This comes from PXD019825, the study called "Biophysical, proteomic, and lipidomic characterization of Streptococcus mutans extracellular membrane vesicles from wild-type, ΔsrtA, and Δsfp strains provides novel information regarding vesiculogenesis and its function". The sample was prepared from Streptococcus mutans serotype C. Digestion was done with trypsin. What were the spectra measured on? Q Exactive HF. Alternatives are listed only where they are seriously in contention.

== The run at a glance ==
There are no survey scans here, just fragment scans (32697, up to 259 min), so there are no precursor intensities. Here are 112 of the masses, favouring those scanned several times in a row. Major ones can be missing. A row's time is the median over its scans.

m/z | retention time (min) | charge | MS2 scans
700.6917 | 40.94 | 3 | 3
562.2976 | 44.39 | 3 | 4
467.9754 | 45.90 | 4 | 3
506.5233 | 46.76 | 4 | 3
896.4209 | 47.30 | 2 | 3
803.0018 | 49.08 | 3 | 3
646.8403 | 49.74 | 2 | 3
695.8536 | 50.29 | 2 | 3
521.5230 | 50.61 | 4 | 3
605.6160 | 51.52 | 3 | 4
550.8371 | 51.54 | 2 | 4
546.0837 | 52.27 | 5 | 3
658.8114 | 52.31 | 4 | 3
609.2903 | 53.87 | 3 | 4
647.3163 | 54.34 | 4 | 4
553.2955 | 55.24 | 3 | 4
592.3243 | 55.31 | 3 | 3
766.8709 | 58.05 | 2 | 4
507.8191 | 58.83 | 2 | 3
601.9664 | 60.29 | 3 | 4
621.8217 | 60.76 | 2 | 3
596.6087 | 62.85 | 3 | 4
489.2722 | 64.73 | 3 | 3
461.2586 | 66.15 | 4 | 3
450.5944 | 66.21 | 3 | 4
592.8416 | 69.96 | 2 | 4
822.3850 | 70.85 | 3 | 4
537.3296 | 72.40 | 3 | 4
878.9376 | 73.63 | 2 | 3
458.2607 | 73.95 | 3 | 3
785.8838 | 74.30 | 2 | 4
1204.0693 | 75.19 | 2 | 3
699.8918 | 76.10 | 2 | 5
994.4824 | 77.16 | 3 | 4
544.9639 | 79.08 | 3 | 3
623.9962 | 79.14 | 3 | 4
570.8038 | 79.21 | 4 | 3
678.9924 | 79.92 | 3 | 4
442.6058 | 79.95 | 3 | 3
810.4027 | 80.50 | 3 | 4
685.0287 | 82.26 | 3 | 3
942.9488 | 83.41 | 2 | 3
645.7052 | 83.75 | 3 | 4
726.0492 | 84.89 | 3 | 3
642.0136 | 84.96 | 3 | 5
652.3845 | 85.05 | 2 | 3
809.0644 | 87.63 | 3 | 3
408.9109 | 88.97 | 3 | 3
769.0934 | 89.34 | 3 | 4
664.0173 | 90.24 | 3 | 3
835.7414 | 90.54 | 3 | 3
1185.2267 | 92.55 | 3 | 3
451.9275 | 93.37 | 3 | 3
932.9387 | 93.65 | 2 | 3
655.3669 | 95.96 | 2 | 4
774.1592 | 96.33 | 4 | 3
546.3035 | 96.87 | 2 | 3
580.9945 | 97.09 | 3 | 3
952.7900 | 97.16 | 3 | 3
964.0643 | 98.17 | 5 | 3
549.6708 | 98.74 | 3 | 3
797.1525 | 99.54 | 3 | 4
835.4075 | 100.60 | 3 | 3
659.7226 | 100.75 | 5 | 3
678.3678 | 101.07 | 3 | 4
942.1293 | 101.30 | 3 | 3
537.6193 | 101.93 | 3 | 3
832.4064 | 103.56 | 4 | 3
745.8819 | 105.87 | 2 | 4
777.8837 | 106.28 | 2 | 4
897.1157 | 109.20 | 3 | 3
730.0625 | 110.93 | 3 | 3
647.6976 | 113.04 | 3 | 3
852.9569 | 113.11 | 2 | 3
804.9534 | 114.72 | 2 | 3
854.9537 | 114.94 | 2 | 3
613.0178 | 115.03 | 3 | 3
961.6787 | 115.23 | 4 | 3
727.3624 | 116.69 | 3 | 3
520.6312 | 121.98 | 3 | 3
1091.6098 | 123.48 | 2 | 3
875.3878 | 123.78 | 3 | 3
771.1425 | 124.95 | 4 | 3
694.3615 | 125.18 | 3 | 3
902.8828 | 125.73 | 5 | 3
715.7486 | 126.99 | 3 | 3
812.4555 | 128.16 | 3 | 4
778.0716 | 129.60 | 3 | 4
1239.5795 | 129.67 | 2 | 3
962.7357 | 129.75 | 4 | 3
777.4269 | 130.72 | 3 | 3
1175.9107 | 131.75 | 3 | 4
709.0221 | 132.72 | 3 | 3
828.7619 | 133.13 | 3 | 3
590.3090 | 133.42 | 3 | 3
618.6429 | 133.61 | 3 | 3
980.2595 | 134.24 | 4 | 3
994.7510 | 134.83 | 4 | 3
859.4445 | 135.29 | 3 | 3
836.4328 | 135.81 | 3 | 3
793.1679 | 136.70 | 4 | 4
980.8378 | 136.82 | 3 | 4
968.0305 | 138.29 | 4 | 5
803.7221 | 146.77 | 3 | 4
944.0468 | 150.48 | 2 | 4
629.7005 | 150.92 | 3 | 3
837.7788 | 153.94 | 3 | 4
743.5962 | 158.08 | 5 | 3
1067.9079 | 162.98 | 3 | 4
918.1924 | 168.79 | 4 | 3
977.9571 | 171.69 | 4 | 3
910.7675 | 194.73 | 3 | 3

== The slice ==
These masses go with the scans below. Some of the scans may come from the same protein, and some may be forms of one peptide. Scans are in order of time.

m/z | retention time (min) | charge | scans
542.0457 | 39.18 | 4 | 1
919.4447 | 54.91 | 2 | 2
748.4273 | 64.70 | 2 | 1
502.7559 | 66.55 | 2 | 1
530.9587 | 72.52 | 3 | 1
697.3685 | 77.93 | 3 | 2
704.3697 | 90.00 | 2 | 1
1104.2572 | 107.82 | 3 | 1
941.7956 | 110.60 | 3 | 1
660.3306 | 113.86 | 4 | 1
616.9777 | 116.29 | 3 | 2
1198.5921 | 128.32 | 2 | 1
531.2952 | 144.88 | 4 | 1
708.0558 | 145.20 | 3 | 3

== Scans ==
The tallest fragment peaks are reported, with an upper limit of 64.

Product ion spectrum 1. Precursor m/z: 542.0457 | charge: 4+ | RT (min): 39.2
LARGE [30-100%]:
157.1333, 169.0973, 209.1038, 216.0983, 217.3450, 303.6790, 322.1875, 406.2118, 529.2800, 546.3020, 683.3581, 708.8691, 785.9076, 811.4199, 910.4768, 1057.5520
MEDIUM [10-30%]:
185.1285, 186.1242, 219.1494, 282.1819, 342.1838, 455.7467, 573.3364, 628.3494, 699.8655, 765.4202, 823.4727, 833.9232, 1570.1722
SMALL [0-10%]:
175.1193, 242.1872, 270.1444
Interpreted peaks: 573.3364 = y6, 823.4727 = y8, 708.8691 = y14^2, 765.4202 = y15^2, 216.0983 = b2, 1057.5520 = y10-H2O, 529.2800 = y10-H2O^2, 699.8655 = y14-H2O^2, 322.1875 = internal-LAH
Top hit: TNVLAHIGVGQDHHIAGQAVK - 90%
From: Sensor protein LytS (lytS, Q8DVB6)

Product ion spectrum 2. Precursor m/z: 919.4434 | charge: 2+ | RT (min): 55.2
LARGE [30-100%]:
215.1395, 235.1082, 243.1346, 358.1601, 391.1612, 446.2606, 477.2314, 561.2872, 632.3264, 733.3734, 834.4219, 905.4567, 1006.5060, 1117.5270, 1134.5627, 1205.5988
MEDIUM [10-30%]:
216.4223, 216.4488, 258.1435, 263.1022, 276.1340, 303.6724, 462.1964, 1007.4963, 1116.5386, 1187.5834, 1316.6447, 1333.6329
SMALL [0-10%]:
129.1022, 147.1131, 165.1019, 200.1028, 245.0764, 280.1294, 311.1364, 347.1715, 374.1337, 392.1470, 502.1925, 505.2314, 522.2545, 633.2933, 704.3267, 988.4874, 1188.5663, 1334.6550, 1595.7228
Interpreted peaks: 147.1131 = y1, 446.2606 = y4, 561.2872 = y5, 632.3264 = y6, 733.3734 = y7, 834.4219 = y8, 905.4567 = y9, 1006.5060 = y10, 1134.5627 = y11, 1205.5988 = y12, 243.1346 = b2, 358.1601 = b3, 505.2314 = b4, 633.2933 = b5, 704.3267 = b6, 129.1022 = y1-H2O, 258.1435 = y2-H2O, 988.4874 = y10-H2O, 1117.5270 = y11-NH3, 1187.5834 = y12-H2O, 1316.6447 = y13-NH3, 1188.5663 = b11-H2O, 215.1395 = a2, 477.2314 = a4, 200.1028 = internal-QA, 235.1082 = internal-DF-CO, 245.0764 = internal-ED, 263.1022 = internal-DF, 276.1340 = internal-FQ, 347.1715 = internal-FQA, 374.1337 = internal-EDF-H2O, 391.1612 = internal-DFQ, 392.1470 = internal-EDF, 462.1964 = internal-DFQA
Top hit: LEDFQAQTATTADGIEK - 99%
From: Phosphoglucomutase (IGS65_002860, A0AAX1K4R5)

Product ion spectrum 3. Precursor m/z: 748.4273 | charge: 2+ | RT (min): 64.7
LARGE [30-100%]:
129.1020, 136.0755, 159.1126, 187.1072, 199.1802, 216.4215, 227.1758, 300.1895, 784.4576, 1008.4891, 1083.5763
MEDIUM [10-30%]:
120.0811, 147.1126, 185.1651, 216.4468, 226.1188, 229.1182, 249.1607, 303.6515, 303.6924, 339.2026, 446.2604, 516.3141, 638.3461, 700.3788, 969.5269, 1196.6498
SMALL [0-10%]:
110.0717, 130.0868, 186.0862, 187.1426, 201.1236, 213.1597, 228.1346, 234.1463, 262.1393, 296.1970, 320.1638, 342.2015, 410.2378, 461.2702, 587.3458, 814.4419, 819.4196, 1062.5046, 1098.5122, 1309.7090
Interpreted peaks: 147.1126 = y1, 262.1393 = y2, 446.2604 = y4, 784.4576 = y7, 969.5269 = y9, 1083.5763 = y10, 1196.6498 = y11, 187.1072 = b2, 300.1895 = b3, 129.1020 = y1-H2O, 130.0868 = y1-NH3, 159.1126 = a2, 339.2026 = internal-PQI, 410.2378 = internal-PQIA, 638.3461 = internal-PQIALD
Top hit: SVILNGQPQIALDK - 99%
From: Sensor protein LytS (lytS, Q8DVB6)

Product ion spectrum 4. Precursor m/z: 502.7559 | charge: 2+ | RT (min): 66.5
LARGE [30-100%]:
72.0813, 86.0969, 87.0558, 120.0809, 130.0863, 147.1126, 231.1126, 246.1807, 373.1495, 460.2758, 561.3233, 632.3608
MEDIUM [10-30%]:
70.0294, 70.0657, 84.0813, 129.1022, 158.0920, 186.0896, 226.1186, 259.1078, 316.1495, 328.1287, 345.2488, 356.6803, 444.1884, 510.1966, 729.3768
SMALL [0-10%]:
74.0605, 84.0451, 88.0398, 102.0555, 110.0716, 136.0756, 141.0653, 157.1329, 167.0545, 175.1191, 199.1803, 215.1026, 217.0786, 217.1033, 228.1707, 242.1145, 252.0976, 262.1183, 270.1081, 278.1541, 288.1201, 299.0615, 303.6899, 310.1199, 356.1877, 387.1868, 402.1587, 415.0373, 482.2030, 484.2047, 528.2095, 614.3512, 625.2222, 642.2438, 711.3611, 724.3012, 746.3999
Interpreted peaks: 147.1126 = y1, 246.1807 = y2, 345.2488 = y3, 460.2758 = y4, 561.3233 = y5, 632.3608 = y6, 746.3999 = y7, 259.1078 = b2, 373.1495 = b3, 444.1884 = b4, 129.1022 = y1-H2O, 130.0863 = y1-NH3, 228.1707 = y2-H2O, 614.3512 = y6-H2O, 729.3768 = y7-NH3, 528.2095 = b5-NH3, 84.0451 = a1, 231.1126 = a2, 215.1026 = internal-DV, 262.1183 = internal-FN, 270.1081 = internal-ATD-H2O, 288.1201 = internal-ATD, 316.1495 = internal-TDV, 387.1868 = internal-ATDV, 402.1587 = internal-NATD, 72.0813 = Imm-V, 74.0605 = Imm-T, 84.0813 = Imm-K-NH3, 87.0558 = Imm-N, 88.0398 = Imm-D, 120.0809 = Imm-F
Top hit: [-17.0265]-QFNATDVVK - 99%
From: Phosphoglucomutase (IGS65_002860, A0AAX1K4R5)

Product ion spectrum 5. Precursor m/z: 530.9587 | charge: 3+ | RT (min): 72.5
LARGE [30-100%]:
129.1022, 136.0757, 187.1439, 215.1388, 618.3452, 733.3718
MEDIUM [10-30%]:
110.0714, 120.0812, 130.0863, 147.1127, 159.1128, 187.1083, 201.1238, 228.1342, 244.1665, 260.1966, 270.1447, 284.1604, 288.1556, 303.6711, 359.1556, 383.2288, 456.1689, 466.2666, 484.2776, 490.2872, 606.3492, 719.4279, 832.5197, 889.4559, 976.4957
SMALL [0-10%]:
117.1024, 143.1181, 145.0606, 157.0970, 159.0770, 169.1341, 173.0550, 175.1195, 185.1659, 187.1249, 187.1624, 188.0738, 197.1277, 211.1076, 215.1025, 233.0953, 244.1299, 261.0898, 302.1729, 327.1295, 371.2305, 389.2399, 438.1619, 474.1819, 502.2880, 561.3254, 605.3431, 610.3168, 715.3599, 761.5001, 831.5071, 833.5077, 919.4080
Interpreted peaks: 147.1127 = y1, 260.1966 = y2, 389.2399 = y3, 490.2872 = y4, 561.3254 = y5, 618.3452 = y6, 733.3718 = y7, 889.4559 = y9, 976.4957 = y10, 215.1388 = b2, 302.1729 = b3, 502.2880 = b5, 129.1022 = y1-H2O, 130.0863 = y1-NH3, 371.2305 = y3-H2O, 715.3599 = y7-H2O, 197.1277 = b2-H2O, 284.1604 = b3-H2O, 383.2288 = b4-H2O, 484.2776 = b5-H2O, 187.1439 = a2, 145.0606 = internal-SG, 157.0970 = internal-GV, 159.1128 = internal-SV-CO, 173.0550 = internal-DG, 187.1083 = internal-SV, 201.1238 = internal-IS, 215.1025 = internal-VD, 244.1299 = internal-SGV, 270.1447 = internal-SVT-H2O, 288.1556 = internal-SVT, 359.1556 = internal-SGVD
Top hit: TISVTLSGVDGATEIK - 99%
From: Phosphoglucomutase (IGS65_002860, A0AAX1K4R5)

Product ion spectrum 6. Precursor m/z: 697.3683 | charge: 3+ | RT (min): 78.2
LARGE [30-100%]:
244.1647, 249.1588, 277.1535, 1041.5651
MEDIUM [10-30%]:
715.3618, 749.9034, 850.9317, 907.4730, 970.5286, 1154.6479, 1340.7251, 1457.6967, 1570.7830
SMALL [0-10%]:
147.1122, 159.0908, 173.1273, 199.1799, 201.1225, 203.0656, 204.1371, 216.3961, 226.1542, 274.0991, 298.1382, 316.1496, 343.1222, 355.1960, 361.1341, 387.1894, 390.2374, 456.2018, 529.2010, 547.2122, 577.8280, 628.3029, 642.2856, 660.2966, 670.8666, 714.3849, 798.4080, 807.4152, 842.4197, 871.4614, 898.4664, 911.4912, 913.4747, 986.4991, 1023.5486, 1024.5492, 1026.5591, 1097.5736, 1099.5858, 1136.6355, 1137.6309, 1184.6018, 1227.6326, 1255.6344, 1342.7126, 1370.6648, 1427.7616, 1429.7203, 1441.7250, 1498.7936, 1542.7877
Interpreted peaks: 147.1122 = y1, 244.1647 = y2, 715.3618 = y7, 871.4614 = y8, 970.5286 = y9, 1041.5651 = y10, 1154.6479 = y11, 577.8280 = y11^2, 1340.7251 = y12, 670.8666 = y12^2, 1427.7616 = y13, 714.3849 = y13^2, 1498.7936 = y14, 749.9034 = y14^2, 807.4152 = y15^2, 850.9317 = y16^2, 907.4730 = y17^2, 277.1535 = b2, 390.2374 = b3, 226.1542 = y2-H2O, 355.1960 = y3-H2O, 1023.5486 = y10-H2O, 1136.6355 = y11-H2O, 1137.6309 = y11-NH3, 798.4080 = y15-H2O^2, 842.4197 = y16-NH3^2, 898.4664 = y17-H2O^2, 1542.7877 = b14-NH3, 249.1588 = a2, 173.1273 = internal-LS-CO, 201.1225 = internal-LS, 203.0656 = internal-SD, 298.1382 = internal-LSD-H2O, 316.1496 = internal-LSD, 361.1341 = internal-SDAS, 159.0908 = Imm-W
Top hit: YILSDASWIAVRPSGTEPK - 99%
From: Phosphoglucomutase (IGS65_002860, A0AAX1K4R5)

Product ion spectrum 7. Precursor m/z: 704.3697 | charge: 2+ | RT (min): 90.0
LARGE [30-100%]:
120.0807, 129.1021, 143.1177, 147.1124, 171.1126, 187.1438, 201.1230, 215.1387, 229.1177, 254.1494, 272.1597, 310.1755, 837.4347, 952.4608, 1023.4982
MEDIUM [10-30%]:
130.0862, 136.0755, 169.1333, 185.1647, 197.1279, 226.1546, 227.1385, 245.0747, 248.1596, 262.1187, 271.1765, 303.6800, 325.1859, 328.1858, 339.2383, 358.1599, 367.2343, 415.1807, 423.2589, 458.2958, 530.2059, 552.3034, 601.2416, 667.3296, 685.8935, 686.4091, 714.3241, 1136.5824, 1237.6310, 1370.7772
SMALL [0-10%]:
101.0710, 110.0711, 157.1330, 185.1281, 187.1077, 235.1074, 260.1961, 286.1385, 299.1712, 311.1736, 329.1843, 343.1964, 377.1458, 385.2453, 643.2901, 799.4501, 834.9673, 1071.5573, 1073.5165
Interpreted peaks: 147.1124 = y1, 310.1755 = y2, 423.2589 = y3, 552.3034 = y4, 667.3296 = y5, 837.4347 = y7, 952.4608 = y8, 1023.4982 = y9, 1136.5824 = y10, 1237.6310 = y11, 171.1126 = b2, 272.1597 = b3, 385.2453 = b4, 129.1021 = y1-H2O, 130.0862 = y1-NH3, 254.1494 = b3-H2O, 367.2343 = b4-H2O, 143.1177 = a2, 157.1330 = internal-LA-CO, 185.1281 = internal-LA, 187.1438 = internal-LT-CO, 197.1279 = internal-LT-H2O, 201.1230 = internal-ID-CO, 215.1387 = internal-LT, 229.1177 = internal-ID, 245.0747 = internal-DE, 286.1385 = internal-DGI, 358.1599 = internal-IDE, 415.1807 = internal-GIDE, 136.0755 = Imm-Y
Top hit: GLTLADGIDEIYK - 99%
From: Phosphoglucomutase (IGS65_002860, A0AAX1K4R5)

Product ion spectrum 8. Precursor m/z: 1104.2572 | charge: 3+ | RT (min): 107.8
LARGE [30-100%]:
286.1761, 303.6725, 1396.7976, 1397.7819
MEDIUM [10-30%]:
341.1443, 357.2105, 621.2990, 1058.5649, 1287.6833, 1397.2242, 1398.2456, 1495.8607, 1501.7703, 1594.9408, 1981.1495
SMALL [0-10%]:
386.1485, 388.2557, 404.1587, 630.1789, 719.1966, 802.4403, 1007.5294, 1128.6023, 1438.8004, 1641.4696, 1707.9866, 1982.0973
Interpreted peaks: 388.2557 = y4, 1058.5649 = y10, 1396.7976 = y13, 1495.8607 = y14, 1594.9408 = y15, 1397.2242 = y26^2, 286.1761 = b3, 357.2105 = b4, 341.1443 = internal-PDQ
Top hit: TAIAC[+57.0215]PDQSC[+57.0215]LLNSAIVVPLKINNETVGALK via the M+1 peak - 55%
From: Sensor protein LytS (lytS, Q8DVB6), if the peptide is right

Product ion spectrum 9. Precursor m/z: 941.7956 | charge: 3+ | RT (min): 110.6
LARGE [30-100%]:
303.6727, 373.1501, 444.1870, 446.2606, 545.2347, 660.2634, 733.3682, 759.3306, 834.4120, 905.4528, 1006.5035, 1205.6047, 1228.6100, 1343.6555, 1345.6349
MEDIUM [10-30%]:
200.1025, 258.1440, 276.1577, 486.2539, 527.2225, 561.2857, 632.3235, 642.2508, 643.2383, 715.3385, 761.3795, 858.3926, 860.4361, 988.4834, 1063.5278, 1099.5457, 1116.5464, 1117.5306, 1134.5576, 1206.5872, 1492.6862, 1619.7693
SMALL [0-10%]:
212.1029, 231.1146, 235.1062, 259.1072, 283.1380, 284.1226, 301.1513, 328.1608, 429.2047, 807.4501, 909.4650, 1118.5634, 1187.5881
Relative to scan 4, the neutral mass is about 1818.87 Da heavier. Recurring here: that scan's b2, b3 and b4.
Interpreted peaks: 276.1577 = y2, 446.2606 = y4, 561.2857 = y5, 632.3235 = y6, 733.3682 = y7, 834.4120 = y8, 905.4528 = y9, 1006.5035 = y10, 1134.5576 = y11, 1205.6047 = y12, 259.1072 = b2, 373.1501 = b3, 444.1870 = b4, 545.2347 = b5, 660.2634 = b6, 759.3306 = b7, 858.3926 = b8, 1228.6100 = b11, 1343.6555 = b12, 258.1440 = y2-H2O, 988.4834 = y10-H2O, 1116.5464 = y11-H2O, 1117.5306 = y11-NH3, 1187.5881 = y12-H2O, 527.2225 = b5-H2O, 642.2508 = b6-H2O, 643.2383 = b6-NH3, 231.1146 = a2, 200.1025 = internal-QA, 283.1380 = internal-AQT-H2O, 301.1513 = internal-AQT, 328.1608 = internal-QAQ, 486.2539 = internal-KLED
Top hit: [-17.0265]-QFNATDVVKLEDFQAQTATTADGIEK - 99%
From: Phosphoglucomutase (IGS65_002860, A0AAX1K4R5)

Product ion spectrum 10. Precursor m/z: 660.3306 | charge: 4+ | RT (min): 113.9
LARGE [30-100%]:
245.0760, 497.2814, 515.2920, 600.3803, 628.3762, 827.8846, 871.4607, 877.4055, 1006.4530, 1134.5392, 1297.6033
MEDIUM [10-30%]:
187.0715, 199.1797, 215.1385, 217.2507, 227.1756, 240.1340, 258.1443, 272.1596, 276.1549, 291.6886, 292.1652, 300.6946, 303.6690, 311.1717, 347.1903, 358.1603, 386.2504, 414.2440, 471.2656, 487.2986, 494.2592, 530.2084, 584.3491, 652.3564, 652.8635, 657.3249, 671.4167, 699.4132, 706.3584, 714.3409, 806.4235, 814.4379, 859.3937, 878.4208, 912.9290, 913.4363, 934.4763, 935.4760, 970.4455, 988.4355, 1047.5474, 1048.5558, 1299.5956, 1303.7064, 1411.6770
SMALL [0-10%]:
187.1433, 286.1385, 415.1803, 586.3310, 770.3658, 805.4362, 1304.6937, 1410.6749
Interpreted peaks: 276.1549 = y2, 347.1903 = y3, 494.2592 = y4, 657.3249 = y5, 714.3409 = y6, 877.4055 = y7, 1006.4530 = y8, 1134.5392 = y9, 1297.6033 = y10, 1410.6749 = y11, 770.3658 = y12^2, 827.8846 = y13^2, 912.9290 = y15^2, 970.4455 = y16^2, 414.2440 = b4, 515.2920 = b5, 628.3762 = b6, 699.4132 = b7, 814.4379 = b8, 871.4607 = b9, 258.1443 = y2-H2O, 859.3937 = y7-H2O, 988.4355 = y8-H2O, 497.2814 = b5-H2O, 386.2504 = a4, 487.2986 = a5, 600.3803 = a6, 671.4167 = a7, 187.0715 = internal-AD, 187.1433 = internal-LT-CO, 215.1385 = internal-LT, 245.0760 = internal-DE, 272.1596 = internal-GLT, 286.1385 = internal-DGI, 292.1652 = internal-YK, 358.1603 = internal-IDE, 415.1803 = internal-GIDE, 913.4363 = y15^2 iso1, 1411.6770 = y11 iso1
Top hit: SRGLTLADGIDEIYKEYGYFAEK - 99%
From: Phosphoglucomutase (IGS65_002860, A0AAX1K4R5)

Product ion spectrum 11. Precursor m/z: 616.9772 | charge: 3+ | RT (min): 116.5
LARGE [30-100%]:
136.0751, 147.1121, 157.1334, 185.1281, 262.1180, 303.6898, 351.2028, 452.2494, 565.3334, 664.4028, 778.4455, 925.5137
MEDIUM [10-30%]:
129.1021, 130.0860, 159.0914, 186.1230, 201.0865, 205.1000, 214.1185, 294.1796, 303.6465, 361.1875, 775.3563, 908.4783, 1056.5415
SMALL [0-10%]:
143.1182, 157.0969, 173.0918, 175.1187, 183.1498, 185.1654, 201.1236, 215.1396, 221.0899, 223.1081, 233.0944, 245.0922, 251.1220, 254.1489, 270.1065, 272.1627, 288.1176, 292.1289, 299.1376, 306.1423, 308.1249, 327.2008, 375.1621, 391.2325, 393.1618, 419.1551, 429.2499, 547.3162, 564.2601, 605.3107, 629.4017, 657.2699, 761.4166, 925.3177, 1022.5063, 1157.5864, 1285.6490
Interpreted peaks: 147.1121 = y1, 294.1796 = y2, 351.2028 = y3, 452.2494 = y4, 565.3334 = y5, 664.4028 = y6, 778.4455 = y7, 925.5137 = y8, 1056.5415 = y9, 1157.5864 = y10, 1285.6490 = y12, 185.1281 = b2, 564.2601 = b5, 129.1021 = y1-H2O, 130.0860 = y1-NH3, 547.3162 = y5-H2O, 761.4166 = y7-NH3, 908.4783 = y8-NH3, 775.3563 = b8-H2O, 157.1334 = a2, 173.0918 = internal-AT, 186.1230 = internal-NV-CO, 201.0865 = internal-AE, 205.1000 = internal-TM-CO, 214.1185 = internal-NV, 215.1396 = internal-LT, 221.0899 = internal-YG, 233.0944 = internal-TM, 262.1180 = internal-FN, 270.1065 = internal-AES-H2O, 288.1176 = internal-AES, 292.1289 = internal-YGA, 306.1423 = internal-TGF, 308.1249 = internal-SYG, 327.2008 = internal-NVL, 361.1875 = internal-FNV, 136.0751 = Imm-Y
Top hit: IAESYGATMFNVLTGFK - 99%
From: Phosphoglucomutase (IGS65_002860, A0AAX1K4R5)

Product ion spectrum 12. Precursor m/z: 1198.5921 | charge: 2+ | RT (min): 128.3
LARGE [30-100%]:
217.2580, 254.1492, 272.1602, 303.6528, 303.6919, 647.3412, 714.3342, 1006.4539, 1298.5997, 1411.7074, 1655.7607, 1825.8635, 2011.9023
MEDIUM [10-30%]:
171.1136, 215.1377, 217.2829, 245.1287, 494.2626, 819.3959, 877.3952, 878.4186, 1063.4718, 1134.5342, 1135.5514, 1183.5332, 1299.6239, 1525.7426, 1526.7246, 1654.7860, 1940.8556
Interpreted peaks: 494.2626 = y4, 714.3342 = y6, 877.3952 = y7, 1006.4539 = y8, 1134.5342 = y9, 1654.7860 = y13, 171.1136 = b2, 272.1602 = b3, 254.1492 = b3-H2O
Top hit: GLTLADGIDEIYKEYGYFAEK via the M+1 peak - 90%
From: Phosphoglucomutase (IGS65_002860, A0AAX1K4R5)

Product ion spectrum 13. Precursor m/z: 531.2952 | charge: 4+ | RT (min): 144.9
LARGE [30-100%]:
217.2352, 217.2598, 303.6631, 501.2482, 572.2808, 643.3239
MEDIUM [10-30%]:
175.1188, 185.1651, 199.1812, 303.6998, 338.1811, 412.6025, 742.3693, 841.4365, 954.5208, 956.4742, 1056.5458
Interpreted peaks: 175.1188 = y1, 338.1811 = y2, 501.2482 = y3, 572.2808 = y4, 643.3239 = y5, 956.4742 = y8, 742.3693 = b7, 841.4365 = b8, 954.5208 = b9
Top hit: DKDAIQAVLIVAEIAAYYR - 99%
From: Phosphoglucomutase (IGS65_002860, A0AAX1K4R5)

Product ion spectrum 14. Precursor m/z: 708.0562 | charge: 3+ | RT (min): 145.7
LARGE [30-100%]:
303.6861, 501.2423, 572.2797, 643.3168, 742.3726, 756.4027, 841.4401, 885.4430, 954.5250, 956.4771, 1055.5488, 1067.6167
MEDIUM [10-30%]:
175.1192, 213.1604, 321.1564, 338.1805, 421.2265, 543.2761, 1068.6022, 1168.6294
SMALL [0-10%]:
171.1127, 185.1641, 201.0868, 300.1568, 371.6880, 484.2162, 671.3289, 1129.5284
Same neutral mass as scan 13, at another charge. Recurring here: scan 13's b8, b9, y1, y2, y3, y4, y5 and y8.
Interpreted peaks: 175.1192 = y1, 338.1805 = y2, 501.2423 = y3, 572.2797 = y4, 643.3168 = y5, 756.4027 = y6, 885.4430 = y7, 956.4771 = y8, 1055.5488 = y9, 1168.6294 = y10, 543.2761 = b5, 671.3289 = b6, 742.3726 = b7, 371.6880 = b7^2, 841.4401 = b8, 421.2265 = b8^2, 954.5250 = b9, 1067.6167 = b10, 321.1564 = y2-NH3, 484.2162 = y3-NH3, 171.1127 = internal-AV, 185.1641 = internal-VL-CO, 201.0868 = internal-AE, 213.1604 = internal-VL, 300.1568 = internal-DAI
Top hit: DKDAIQAVLIVAEIAAYYR - 99%
From: Phosphoglucomutase (IGS65_002860, A0AAX1K4R5)

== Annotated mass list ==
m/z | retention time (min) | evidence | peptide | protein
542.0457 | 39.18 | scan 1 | TNVLAHIGVGQDHHIAGQAVK | lytS
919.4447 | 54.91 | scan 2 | LEDFQAQTATTADGIEK | Phosphoglucomutase (A0AAX1K4R5)
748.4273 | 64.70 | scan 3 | SVILNGQPQIALDK | lytS
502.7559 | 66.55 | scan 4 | [-17.0265]-QFNATDVVK | Phosphoglucomutase (A0AAX1K4R5)
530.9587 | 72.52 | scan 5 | TISVTLSGVDGATEIK | Phosphoglucomutase (A0AAX1K4R5)
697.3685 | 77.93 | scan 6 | YILSDASWIAVRPSGTEPK | Phosphoglucomutase (A0AAX1K4R5)
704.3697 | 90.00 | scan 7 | GLTLADGIDEIYK | Phosphoglucomutase (A0AAX1K4R5)
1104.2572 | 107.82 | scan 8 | TAIAC[+57.0215]PDQSC[+57.0215]LLNSAIVVPLKINNETVGALK via the M+1 peak (uncertain) | lytS, if the peptide is right
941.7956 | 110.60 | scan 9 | [-17.0265]-QFNATDVVKLEDFQAQTATTADGIEK | Phosphoglucomutase (A0AAX1K4R5)
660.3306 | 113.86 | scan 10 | SRGLTLADGIDEIYKEYGYFAEK | Phosphoglucomutase (A0AAX1K4R5)
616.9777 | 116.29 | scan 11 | IAESYGATMFNVLTGFK | Phosphoglucomutase (A0AAX1K4R5)
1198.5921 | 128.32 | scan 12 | GLTLADGIDEIYKEYGYFAEK via the M+1 peak | Phosphoglucomutase (A0AAX1K4R5)
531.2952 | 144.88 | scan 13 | DKDAIQAVLIVAEIAAYYR | Phosphoglucomutase (A0AAX1K4R5)
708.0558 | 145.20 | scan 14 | DKDAIQAVLIVAEIAAYYR | Phosphoglucomutase (A0AAX1K4R5)

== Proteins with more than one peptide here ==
- Scans 1 and 3: 2 peptides of Sensor protein LytS (lytS, Q8DVB6). These scans cover residues 258-278 and 284-297 of its 580 residues. Scan 8 may belong here too.
- Scans 2, 4, 5, 6, 7, 9, 10, 11, 12, 13 and 14: 10 peptides of Phosphoglucomutase (IGS65_002860, A0AAX1K4R5). These scans cover residues 365-381, 416-473, 486-511 and 522-540 of its 571 residues.